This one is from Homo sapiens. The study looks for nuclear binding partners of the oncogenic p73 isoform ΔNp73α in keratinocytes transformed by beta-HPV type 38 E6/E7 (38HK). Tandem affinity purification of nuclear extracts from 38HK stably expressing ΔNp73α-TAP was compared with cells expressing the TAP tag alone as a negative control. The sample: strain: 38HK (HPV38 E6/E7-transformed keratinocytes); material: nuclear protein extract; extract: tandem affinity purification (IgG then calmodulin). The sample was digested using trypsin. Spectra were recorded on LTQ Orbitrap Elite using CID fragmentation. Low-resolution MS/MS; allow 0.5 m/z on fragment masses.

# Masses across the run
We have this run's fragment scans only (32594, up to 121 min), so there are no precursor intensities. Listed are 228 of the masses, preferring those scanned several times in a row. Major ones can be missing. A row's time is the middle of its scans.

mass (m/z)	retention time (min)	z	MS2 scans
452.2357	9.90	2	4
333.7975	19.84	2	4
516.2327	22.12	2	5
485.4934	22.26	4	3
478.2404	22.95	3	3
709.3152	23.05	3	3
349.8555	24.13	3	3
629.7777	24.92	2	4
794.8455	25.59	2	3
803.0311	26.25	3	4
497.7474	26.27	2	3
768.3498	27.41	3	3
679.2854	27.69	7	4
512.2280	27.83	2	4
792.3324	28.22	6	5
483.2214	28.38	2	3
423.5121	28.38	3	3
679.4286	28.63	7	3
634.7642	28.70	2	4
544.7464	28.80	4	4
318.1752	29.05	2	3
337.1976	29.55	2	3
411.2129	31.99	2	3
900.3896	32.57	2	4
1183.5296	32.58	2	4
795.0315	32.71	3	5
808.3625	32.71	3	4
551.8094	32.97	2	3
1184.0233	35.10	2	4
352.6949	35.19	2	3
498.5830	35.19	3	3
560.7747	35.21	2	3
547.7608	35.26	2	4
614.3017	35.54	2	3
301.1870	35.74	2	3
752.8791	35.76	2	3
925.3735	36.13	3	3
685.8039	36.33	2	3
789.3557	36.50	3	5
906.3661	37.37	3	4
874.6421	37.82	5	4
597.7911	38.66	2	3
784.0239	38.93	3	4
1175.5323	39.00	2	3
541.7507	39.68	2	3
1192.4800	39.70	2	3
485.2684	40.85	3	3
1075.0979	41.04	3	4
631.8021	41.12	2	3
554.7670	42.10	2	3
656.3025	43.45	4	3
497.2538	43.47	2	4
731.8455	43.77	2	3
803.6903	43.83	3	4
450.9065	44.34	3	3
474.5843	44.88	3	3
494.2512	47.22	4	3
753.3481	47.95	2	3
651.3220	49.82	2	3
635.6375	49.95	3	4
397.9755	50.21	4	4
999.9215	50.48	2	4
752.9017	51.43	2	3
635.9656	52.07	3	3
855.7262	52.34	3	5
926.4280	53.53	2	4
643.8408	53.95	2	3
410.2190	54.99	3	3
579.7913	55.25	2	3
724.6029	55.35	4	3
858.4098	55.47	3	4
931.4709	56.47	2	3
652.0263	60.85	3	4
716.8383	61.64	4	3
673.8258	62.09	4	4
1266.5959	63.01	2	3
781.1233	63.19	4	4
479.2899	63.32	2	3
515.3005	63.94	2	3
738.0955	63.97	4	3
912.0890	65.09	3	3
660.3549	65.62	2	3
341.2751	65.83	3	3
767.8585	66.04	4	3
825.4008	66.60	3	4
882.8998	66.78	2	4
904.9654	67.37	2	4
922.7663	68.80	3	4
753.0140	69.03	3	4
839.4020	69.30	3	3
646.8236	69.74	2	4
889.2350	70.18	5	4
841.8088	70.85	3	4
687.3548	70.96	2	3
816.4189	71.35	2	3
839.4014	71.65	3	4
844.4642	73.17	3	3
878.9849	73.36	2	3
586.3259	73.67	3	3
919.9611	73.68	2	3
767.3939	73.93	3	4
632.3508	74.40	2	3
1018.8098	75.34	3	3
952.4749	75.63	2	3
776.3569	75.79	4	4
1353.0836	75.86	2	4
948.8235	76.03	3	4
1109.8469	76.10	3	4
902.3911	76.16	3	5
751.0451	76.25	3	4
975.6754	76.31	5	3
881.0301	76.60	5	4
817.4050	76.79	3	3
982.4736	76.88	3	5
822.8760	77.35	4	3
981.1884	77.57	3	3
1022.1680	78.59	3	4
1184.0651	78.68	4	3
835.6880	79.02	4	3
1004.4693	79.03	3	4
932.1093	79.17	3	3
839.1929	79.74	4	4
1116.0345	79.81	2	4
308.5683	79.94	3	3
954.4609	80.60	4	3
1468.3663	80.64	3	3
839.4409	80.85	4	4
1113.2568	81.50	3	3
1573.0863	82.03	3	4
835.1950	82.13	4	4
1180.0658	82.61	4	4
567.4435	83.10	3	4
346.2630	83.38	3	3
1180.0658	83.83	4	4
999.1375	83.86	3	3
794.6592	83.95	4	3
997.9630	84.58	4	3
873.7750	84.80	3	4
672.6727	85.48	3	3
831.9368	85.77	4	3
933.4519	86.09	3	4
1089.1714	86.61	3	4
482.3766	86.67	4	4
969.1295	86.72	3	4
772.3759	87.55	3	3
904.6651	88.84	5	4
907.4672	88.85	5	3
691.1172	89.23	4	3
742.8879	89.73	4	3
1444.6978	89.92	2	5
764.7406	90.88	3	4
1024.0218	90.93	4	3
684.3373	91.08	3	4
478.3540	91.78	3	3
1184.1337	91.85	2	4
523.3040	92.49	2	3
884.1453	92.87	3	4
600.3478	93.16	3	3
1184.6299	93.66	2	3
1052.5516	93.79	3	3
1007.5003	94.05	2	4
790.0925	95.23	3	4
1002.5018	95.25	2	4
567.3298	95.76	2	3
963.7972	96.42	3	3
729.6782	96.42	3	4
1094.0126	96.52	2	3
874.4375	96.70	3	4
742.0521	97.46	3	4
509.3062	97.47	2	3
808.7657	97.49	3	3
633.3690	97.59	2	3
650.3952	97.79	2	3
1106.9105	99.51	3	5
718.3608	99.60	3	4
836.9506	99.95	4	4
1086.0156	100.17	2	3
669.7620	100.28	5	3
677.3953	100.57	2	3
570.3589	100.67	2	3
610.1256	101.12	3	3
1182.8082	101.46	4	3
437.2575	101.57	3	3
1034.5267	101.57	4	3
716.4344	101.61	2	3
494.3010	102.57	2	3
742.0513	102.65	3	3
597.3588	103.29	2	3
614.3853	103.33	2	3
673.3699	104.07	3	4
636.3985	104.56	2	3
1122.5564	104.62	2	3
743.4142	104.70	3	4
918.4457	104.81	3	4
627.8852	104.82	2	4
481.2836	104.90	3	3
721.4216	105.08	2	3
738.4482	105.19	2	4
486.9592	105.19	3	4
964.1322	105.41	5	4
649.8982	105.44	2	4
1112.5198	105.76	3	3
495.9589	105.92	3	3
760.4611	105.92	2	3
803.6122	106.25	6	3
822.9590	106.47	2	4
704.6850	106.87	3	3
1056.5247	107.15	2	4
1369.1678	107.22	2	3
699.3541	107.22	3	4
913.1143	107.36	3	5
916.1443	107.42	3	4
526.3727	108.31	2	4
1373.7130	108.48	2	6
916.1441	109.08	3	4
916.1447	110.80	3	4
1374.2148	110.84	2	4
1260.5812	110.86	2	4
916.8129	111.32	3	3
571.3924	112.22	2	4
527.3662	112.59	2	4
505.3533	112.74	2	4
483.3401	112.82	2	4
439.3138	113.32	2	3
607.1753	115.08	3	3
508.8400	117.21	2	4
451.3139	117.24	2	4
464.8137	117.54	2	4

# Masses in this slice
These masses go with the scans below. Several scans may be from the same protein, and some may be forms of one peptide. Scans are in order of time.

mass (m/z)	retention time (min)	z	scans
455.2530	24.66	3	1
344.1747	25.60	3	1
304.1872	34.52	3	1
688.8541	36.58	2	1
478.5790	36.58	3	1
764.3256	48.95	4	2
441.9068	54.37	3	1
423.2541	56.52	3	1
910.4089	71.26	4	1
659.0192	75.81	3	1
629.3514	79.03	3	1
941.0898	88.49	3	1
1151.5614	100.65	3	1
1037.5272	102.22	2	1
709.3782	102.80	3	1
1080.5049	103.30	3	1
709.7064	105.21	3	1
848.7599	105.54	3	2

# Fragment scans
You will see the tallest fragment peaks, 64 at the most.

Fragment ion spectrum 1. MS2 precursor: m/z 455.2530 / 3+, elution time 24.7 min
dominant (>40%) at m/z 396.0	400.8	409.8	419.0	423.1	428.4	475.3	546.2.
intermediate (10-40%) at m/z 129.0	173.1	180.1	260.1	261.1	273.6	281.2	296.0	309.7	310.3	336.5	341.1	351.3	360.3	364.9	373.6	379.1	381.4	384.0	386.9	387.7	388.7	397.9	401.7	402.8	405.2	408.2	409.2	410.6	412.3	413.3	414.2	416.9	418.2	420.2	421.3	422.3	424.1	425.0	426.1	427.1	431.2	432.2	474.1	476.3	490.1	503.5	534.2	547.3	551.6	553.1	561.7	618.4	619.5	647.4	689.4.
Likeliest peptide: KPH[Carbamidomethyl]VVTVAGENR (tentative); alternatively [Carbamidomethyl]-KPHVVTVAGENR (doubtful); alternatively K[Carbamidomethyl]PHVVTVAGENR (doubtful)
The doubt is over which residue is modified.
Source protein: Transcription elongation factor SPT6 (SUPT6H, Q7KZ85), if the peptide is right
Fragment matches under the best match: 546.2 (y5); 475.3 (y4); 409.8 (b7^2); 423.1 (y8^2); 309.7 (b5^2); 360.3 (b6^2); 418.2 (y3); 476.3 (y4 M+1); 373.6 (y7^2); 618.4 (b5 or y11^2); 474.1 (b9^2); 547.3 (y5 M+1)

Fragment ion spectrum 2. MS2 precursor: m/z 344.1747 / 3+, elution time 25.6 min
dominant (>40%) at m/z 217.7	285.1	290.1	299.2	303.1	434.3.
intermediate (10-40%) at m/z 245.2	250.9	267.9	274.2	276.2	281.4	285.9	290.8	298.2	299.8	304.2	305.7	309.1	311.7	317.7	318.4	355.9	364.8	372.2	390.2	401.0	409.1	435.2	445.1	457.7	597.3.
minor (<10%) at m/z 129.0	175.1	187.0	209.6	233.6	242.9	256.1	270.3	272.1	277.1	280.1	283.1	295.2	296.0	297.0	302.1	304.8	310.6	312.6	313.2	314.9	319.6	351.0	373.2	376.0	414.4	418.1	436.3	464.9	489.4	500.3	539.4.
Likeliest peptide: GTHTSLMQR (confident)
Source protein: E3 ubiquitin-protein ligase UBR5 (UBR5, O95071)
Fragment matches: 303.1 (y2); 285.1 (y2-H2O); 434.3 (y3); 290.1 (b6-H2O^2); 217.7 (y3^2); 299.2 (b6^2); 364.8 (b7^2); 435.2 (y3 M+1); 317.7 (y5^2); 274.2 (y4^2); 597.3 (b6); 296.0 (b3); 175.1 (y1); 242.9 (b5^2)

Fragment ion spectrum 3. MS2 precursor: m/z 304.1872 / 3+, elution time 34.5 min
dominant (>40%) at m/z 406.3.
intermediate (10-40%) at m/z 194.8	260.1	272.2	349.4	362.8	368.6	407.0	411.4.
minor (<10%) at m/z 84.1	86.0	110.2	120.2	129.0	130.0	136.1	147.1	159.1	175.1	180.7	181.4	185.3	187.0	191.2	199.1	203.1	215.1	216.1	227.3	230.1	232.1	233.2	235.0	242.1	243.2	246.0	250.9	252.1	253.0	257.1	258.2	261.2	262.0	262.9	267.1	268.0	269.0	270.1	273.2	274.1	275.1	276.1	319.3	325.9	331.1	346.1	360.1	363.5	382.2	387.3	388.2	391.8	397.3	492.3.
Likeliest peptide: VSSHLVLR (confident)
Source protein: Protein TANC1 (TANC1, Q9C0D5)
Fragment matches: 406.3 (y7^2); 362.8 (y6^2); 368.6 (b7^2); 175.1 (y1); 187.0 (b2); 86.0 (imm L/I); 387.3 (y3)

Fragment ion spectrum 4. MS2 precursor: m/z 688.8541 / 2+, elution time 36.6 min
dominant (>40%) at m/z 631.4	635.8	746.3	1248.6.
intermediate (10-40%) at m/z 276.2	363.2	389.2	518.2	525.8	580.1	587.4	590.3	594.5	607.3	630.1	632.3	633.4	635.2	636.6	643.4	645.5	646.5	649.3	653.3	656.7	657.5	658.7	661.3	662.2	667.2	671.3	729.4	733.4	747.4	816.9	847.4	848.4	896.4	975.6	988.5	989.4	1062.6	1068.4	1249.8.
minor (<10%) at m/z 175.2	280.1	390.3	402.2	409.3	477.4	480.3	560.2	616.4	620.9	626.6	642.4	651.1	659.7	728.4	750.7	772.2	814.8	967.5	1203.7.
Likeliest peptide: KGESQTDIEITR (confident)
Source protein: T-complex protein 1 subunit gamma (CCT3, P49368)
Fragment matches: 631.4 (y5); 746.3 (y6 or b7); 1248.6 (y11); 632.3 (y5 M+1); 389.2 (y3); 847.4 (y7); 518.2 (y4); 1062.6 (y9); 848.4 (y7 M+1); 988.5 (b9); 975.6 (y8); 276.2 (y2); 175.2 (y1); 390.3 (y3 M+1); 728.4 (y6-H2O or b7-H2O); 402.2 (b4)

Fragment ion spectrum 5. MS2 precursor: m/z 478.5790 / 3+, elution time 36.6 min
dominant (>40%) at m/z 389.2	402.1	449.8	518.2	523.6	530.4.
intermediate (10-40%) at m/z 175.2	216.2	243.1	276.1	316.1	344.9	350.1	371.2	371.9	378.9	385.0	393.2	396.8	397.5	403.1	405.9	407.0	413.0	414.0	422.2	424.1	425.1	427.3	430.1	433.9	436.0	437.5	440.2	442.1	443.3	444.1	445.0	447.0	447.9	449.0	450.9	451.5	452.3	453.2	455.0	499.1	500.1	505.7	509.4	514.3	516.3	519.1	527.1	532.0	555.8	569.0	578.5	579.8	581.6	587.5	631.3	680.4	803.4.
Likeliest peptide: no confident match

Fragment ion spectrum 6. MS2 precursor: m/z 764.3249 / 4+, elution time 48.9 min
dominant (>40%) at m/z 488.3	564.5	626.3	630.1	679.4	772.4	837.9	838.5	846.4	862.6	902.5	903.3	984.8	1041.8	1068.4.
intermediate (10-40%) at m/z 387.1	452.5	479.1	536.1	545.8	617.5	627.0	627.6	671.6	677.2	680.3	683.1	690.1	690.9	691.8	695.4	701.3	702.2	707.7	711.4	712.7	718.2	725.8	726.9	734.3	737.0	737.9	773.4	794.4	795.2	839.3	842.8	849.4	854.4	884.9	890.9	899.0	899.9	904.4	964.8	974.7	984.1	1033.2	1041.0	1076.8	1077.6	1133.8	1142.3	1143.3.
Likeliest peptide: RTSPSDGAMANYESTEVMGDGESAHDSPR (confident)
Source protein: Isoform 2 of GTPase-activating protein and VPS9 domain-containing protein 1 (GAPVD1, Q14C86-2) (or a close relative)
Fragment matches: 903.3 (b9); 902.5 (y17^2); 626.3 (b12^2 or b6-H2O); 837.9 (y16^2); 679.4 (y13^2); 772.4 (b8); 984.1 (y18^2); 452.5 (b9^2); 1041.0 (y19^2); 718.2 (y20^3); 1076.8 (y20^2); 794.4 (y15^2); 734.3 (b14^2); 701.3 (b7); 849.4 (b16^2); 1142.3 (y21^2); 964.8 (b18^2); 899.0 (b17^2); 842.8 (y24^3); 904.4 (b9 M+1)

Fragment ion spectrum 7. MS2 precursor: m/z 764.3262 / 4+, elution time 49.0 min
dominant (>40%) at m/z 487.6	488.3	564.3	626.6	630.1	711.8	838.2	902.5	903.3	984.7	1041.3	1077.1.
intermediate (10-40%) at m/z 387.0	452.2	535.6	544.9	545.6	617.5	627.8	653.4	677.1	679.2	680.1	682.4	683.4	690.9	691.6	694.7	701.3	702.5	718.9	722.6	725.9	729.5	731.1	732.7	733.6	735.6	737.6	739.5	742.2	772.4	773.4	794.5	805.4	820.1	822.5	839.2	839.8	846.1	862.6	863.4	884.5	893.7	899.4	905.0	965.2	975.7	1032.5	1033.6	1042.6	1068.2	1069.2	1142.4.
The same precursor as scan 6 and at about the same time. Recurring here: scan 6's b7, b8, y15^2, y16^2, y17^2 and y19^2.
Likeliest peptide: RTSPSDGAMANYESTEVMGDGESAHDSPR (confident)
Source protein: Isoform 2 of GTPase-activating protein and VPS9 domain-containing protein 1 (GAPVD1, Q14C86-2) (or a close relative)
Fragment matches: 1041.3 (y19^2); 902.5 (y17^2); 626.6 (b12^2); 838.2 (y16^2); 564.3 (y11^2); 487.6 (b10^2); 630.1 (y12^2); 772.4 (b8); 682.4 (y6); 794.5 (y15^2); 690.9 (b13^2); 544.9 (b11^2); 701.3 (b7); 773.4 (b8 M+1)

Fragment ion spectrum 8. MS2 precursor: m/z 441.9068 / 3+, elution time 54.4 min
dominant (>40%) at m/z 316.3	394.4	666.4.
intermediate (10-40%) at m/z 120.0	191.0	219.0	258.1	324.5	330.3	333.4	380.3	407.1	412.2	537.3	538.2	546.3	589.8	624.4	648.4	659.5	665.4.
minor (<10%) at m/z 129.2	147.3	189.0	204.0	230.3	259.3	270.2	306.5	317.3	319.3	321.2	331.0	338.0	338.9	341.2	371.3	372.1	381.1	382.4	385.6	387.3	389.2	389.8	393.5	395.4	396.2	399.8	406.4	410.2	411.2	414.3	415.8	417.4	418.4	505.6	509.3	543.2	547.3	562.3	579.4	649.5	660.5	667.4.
Likeliest peptide: IREFIQDFQK (confident)
Source protein: GTPase-activating protein and VPS9 domain-containing protein 1 (GAPVD1, Q14C86)
Fragment matches: 394.4 (b6^2); 537.3 (y4); 330.3 (b5^2); 665.4 (y5); 333.4 (y5^2); 546.3 (b4); 648.4 (y5-NH3); 659.5 (b5); 120.0 (imm F); 538.2 (y4 M+1); 258.1 (y2-NH3); 547.3 (b4 M+1); 147.3 (y1); 270.2 (b2); 660.5 (b5 M+1); 371.3 (a3); 649.5 (y5-NH3 M+1)

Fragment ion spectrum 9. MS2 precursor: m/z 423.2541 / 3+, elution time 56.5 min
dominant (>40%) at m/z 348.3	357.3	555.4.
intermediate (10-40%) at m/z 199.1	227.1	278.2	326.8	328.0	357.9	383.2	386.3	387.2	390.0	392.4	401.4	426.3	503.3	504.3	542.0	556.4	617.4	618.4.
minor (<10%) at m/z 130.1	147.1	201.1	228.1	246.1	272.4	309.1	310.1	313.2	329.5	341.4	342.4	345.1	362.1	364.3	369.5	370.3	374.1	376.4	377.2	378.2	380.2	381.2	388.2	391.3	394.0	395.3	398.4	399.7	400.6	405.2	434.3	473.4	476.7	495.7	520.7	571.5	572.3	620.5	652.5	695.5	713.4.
Likeliest peptide: RGVLEPLTNLR (confident)
Source protein: Protein TANC1 (TANC1, Q9C0D5)
Fragment matches: 357.3 (y6^2); 348.3 (y6-H2O^2); 555.4 (b5); 503.3 (y4); 383.2 (b7^2); 326.8 (b6^2); 504.3 (y4 M+1); 278.2 (b5^2); 426.3 (b4); 313.2 (b3); 713.4 (y6); 652.5 (b6)

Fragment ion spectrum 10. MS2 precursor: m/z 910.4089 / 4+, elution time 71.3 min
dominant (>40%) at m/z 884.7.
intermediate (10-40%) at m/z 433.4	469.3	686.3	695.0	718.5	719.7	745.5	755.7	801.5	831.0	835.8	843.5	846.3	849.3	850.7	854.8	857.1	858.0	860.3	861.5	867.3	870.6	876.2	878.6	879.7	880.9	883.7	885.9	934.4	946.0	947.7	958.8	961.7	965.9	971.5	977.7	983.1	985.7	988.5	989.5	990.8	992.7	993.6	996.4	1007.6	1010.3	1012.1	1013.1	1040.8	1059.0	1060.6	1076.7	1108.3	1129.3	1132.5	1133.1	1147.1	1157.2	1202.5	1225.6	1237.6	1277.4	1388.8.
Likeliest peptide: no reliable match

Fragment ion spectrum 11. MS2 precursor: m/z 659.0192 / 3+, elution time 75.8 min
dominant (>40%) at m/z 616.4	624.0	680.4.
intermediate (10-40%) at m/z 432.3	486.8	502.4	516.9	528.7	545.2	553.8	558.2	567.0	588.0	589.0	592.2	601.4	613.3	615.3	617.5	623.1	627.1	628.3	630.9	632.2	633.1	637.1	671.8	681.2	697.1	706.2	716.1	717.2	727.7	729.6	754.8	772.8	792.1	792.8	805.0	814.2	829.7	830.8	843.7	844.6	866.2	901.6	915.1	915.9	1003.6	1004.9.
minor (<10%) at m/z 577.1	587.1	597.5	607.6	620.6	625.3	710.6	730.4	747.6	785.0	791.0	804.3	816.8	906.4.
Likeliest peptide: AISRWSSLAC[Carbamidomethyl]NIALDAVK (confident)
Source protein: T-complex protein 1 subunit gamma (CCT3, P49368)
Fragment matches: 680.4 (b12^2); 616.4 (y6); 624.0 (b11^2); 915.1 (b17^2); 545.2 (y5); 617.5 (y6 M+1); 716.1 (b13^2); 843.7 (y8 or y15-H2O^2); 729.6 (y7); 567.0 (b10^2); 432.3 (y4); 502.4 (y9^2); 901.6 (b8); 1003.6 (y9)

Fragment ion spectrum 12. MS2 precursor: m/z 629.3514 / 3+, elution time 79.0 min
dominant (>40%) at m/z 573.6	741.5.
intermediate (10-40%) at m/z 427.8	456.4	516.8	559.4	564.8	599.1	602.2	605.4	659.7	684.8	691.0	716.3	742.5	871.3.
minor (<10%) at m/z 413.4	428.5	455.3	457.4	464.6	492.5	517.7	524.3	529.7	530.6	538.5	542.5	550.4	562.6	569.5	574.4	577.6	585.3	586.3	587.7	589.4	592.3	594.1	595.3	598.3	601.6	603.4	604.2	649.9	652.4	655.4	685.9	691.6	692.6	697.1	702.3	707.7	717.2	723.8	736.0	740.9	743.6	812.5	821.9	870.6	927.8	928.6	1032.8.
Likeliest peptide: NNLHVLPDELGDLPLVK (confident)
Source protein: Leucine-rich repeat and calponin homology domain-containing protein 2 (LRCH2, Q5VUJ6)
Fragment matches: 573.6 (b10^2); 741.5 (y7); 716.3 (b13^2); 602.2 (b11^2); 742.5 (y7 M+1); 456.4 (y4); 516.8 (b9^2); 659.7 (b12^2); 427.8 (y8^2); 569.5 (y5); 492.5 (y9^2); 457.4 (y4 M+1)

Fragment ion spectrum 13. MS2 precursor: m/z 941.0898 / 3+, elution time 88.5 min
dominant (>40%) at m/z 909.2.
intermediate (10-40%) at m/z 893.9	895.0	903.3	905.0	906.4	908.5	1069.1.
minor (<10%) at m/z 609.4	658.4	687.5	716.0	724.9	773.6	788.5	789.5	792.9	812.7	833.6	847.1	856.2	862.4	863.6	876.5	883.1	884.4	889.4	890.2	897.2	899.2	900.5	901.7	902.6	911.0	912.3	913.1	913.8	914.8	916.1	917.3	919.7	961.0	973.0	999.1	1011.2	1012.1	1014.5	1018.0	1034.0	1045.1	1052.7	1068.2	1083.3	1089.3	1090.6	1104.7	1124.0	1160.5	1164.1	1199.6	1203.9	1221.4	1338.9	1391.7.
Likeliest peptide: RTS[Phospho]FDDRLEDDDFDLIEENLGVK (leaning); alternatively RT[Phospho]SFDDRLEDDDFDLIEENLGVK (doubtful)
The doubt is over which residue is modified.
Source protein: Transcription elongation factor SPT6 (SUPT6H, Q7KZ85)
Fragment matches under the best match: 908.5 (prec-H3PO4^3); 1068.2 (y18^2); 788.5 (y7); 1391.7 (y12); 1014.5 (y9); 609.4 (b10-H3PO4^2)

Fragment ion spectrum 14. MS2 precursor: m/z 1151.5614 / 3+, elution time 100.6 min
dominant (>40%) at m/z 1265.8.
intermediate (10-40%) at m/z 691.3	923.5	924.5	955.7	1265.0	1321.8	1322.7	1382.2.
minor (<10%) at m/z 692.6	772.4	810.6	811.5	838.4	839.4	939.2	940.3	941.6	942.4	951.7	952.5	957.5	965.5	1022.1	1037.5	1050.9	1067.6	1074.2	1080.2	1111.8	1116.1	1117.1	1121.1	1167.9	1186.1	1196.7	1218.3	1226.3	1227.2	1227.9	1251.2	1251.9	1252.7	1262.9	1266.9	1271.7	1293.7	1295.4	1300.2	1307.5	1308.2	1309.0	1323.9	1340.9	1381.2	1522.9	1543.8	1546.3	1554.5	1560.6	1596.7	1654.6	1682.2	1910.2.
Likeliest peptide: SHNTDAALLPC[Carbamidomethyl]ISYPAFALDDEVLFSQTLDK as its M+1 isotope (fairly confident)
Source protein: Phosphorylase b kinase regulatory subunit beta (PHKB, Q93100)
Fragment matches: 923.5 (b9); 1321.8 (y23^2); 1265.0 (y22^2); 924.5 (b9 M+1); 691.3 (y6); 838.4 (y7); 1307.5 (b24^2); 1381.2 (b25^2); 810.6 (b8); 1293.7 (b12); 839.4 (y7 M+1); 1543.8 (b14); 1251.2 (b23^2); 951.7 (y8); 965.5 (b18^2); 811.5 (b8 M+1); 1022.1 (b19^2); 1522.9 (y13); 772.4 (b14^2)

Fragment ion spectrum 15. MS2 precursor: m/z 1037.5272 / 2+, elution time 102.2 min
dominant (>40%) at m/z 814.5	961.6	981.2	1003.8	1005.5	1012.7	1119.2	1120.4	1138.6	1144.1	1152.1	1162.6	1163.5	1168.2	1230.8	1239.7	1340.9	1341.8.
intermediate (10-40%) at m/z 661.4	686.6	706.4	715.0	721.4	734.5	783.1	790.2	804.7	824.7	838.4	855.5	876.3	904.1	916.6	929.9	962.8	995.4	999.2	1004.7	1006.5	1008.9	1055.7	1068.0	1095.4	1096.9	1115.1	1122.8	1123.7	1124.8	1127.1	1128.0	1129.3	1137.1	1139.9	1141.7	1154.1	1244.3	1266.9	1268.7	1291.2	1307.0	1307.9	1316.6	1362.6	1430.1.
Likeliest peptide: SELGSFITDYFQNQLLAK (fairly confident)
Source protein: Proline-rich protein 5-like (PRR5L, Q6MZQ0)
Fragment matches: 814.5 (y7); 961.6 (y8); 1341.8 (y11 M+1); 1239.7 (y10); 1340.9 (y11); 1124.8 (y9); 706.4 (a7); 686.6 (y6); 734.5 (b7)

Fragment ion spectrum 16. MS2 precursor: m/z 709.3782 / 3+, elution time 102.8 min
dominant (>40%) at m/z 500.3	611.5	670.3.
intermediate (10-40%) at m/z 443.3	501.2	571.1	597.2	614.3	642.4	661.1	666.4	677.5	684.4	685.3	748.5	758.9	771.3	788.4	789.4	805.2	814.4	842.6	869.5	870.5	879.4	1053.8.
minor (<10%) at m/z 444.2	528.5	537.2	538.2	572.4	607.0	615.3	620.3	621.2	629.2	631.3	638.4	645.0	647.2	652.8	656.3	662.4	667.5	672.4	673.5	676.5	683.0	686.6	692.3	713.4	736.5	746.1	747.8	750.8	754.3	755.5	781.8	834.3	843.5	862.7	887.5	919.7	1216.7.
Likeliest peptide: LSAVEAIANAISVVSSNGPGNR (fairly confident)
Source protein: E3 ubiquitin-protein ligase UBR5 (UBR5, O95071)
Fragment matches: 670.3 (b14^2); 611.5 (b13-H2O^2); 500.3 (y5 or b5); 842.6 (b18^2); 443.3 (y4); 684.4 (b7); 788.4 (y8); 870.5 (y9-NH3); 869.5 (b9); 771.3 (y8-NH3); 597.2 (y6-NH3); 614.3 (y6); 661.1 (b14-H2O^2); 666.4 (b7-H2O); 677.5 (y14-H2O^2); 789.4 (y8 M+1); 571.1 (b12^2 or b6); 755.5 (b8); 629.2 (y13^2); 887.5 (y9); 537.2 (y11^2); 667.5 (b7-H2O M+1)

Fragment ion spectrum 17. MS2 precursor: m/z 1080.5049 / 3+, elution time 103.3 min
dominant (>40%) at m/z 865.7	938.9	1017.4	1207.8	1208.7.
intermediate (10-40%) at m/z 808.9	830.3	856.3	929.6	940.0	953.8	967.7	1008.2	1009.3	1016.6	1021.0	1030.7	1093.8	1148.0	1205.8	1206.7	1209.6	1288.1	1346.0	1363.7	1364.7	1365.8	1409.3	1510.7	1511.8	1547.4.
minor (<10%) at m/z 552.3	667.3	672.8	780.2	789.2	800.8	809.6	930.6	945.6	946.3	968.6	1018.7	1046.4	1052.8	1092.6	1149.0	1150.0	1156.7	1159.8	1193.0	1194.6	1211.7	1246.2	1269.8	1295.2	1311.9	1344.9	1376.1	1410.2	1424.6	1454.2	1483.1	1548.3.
Likeliest peptide: KLPGYTDAALQ[Deamidated]EAQEIFGVDFDYDEFEK (tentative); alternatively KLPGYTDAALQEAQ[Deamidated]EIFGVDFDYDEFEK (tentative)
The doubt is over which residue is modified.
Source protein: Transcription elongation factor SPT6 (SUPT6H, Q7KZ85)
Fragment matches under the best match: 1017.4 (b19^2); 865.7 (b16^2); 938.9 (b17^2); 1207.8 (y9); 1363.7 (y11); 1364.7 (y11 M+1); 1205.8 (b22^2); 1547.4 (b27^2 or y27-H2O^2); 967.7 (b18^2 or y16-H2O^2); 1409.3 (b25^2); 1510.7 (y12); 1008.2 (b19-H2O^2); 808.9 (b15^2); 1030.7 (b10); 830.3 (y6); 945.6 (y7); 1344.9 (b24^2); 1483.1 (b26^2); 667.3 (y5); 1092.6 (y8); 1159.8 (b11); 552.3 (y4)

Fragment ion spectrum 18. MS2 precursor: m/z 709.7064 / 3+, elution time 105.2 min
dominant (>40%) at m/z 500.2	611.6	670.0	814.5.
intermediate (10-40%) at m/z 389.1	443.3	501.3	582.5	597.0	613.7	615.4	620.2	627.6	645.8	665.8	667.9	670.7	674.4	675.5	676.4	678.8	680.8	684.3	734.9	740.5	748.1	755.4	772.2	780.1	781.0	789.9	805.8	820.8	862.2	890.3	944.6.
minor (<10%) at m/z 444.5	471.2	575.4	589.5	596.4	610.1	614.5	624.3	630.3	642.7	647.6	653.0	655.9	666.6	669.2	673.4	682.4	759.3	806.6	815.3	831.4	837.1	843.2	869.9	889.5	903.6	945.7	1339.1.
Likeliest peptide: LSAVEAIANAISVVSSN[Deamidated]GPGNR (tentative)
Source protein: E3 ubiquitin-protein ligase UBR5 (UBR5, O95071), if the peptide is right
Fragment matches: 500.2 (y5 or b5); 670.0 (b14^2); 814.5 (y17^2 or b17^2); 611.6 (b13-H2O^2); 684.3 (b7); 620.2 (b13^2); 443.3 (y4); 615.4 (y6); 755.4 (b8); 748.1 (b16-H2O^2); 843.2 (b18^2)

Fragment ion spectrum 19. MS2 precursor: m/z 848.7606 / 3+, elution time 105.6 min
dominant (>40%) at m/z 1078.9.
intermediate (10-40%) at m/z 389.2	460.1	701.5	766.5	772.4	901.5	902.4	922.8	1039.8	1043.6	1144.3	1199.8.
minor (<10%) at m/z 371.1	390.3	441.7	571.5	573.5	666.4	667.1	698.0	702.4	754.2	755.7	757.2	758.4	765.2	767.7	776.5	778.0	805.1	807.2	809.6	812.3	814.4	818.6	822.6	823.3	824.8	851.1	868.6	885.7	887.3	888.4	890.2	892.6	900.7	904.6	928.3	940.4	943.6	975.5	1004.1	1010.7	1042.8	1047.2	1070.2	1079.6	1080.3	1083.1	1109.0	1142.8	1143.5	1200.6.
Likeliest peptide: no peptide assigned

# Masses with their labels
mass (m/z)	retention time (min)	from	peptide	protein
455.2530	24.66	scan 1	KPH[Carbamidomethyl]VVTVAGENR (uncertain)	SUPT6H, if the peptide is right
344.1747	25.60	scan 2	GTHTSLMQR	UBR5
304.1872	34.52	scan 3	VSSHLVLR	TANC1
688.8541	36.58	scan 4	KGESQTDIEITR	CCT3
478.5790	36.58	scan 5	unknown	-
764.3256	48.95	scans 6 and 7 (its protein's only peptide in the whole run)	RTSPSDGAMANYESTEVMGDGESAHDSPR	GAPVD1 (or a close relative) (rests on one peptide)
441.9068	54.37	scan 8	IREFIQDFQK	GAPVD1
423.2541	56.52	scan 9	RGVLEPLTNLR	TANC1
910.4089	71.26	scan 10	unknown	-
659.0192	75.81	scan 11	AISRWSSLAC[Carbamidomethyl]NIALDAVK	CCT3
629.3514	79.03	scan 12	NNLHVLPDELGDLPLVK	LRCH2
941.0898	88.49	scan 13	RTS[Phospho]FDDRLEDDDFDLIEENLGVK (site uncertain)	SUPT6H
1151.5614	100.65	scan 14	SHNTDAALLPC[Carbamidomethyl]ISYPAFALDDEVLFSQTLDK as its M+1 isotope	PHKB
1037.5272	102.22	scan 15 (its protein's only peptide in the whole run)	SELGSFITDYFQNQLLAK	PRR5L (rests on one peptide)
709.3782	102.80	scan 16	LSAVEAIANAISVVSSNGPGNR	UBR5
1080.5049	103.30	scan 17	KLPGYTDAALQ[Deamidated]EAQEIFGVDFDYDEFEK (site uncertain)	SUPT6H
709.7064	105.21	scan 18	LSAVEAIANAISVVSSN[Deamidated]GPGNR (only a guess)	UBR5, if the peptide is right
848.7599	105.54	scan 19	unknown	-

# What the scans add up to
- Scans 2 and 16: 2 peptides of E3 ubiquitin-protein ligase UBR5 (UBR5, O95071). These scans cover residues 956-977 and 2321-2329 of its 2799 residues. Scan 18 may belong here too.
- Scans 3 and 9: 2 peptides of Protein TANC1 (TANC1, Q9C0D5). These scans cover residues 567-577 and 692-699 of its 1861 residues.
- Scans 4 and 11: 2 peptides of T-complex protein 1 subunit gamma (CCT3, P49368). These scans cover residues 164-181 and 249-260 of its 545 residues.
- Scans 13 and 17: 2 peptides of Transcription elongation factor SPT6 (SUPT6H, Q7KZ85). These scans cover residues 89-111 and 201-228 of its 1726 residues. Scan 1 may belong here too.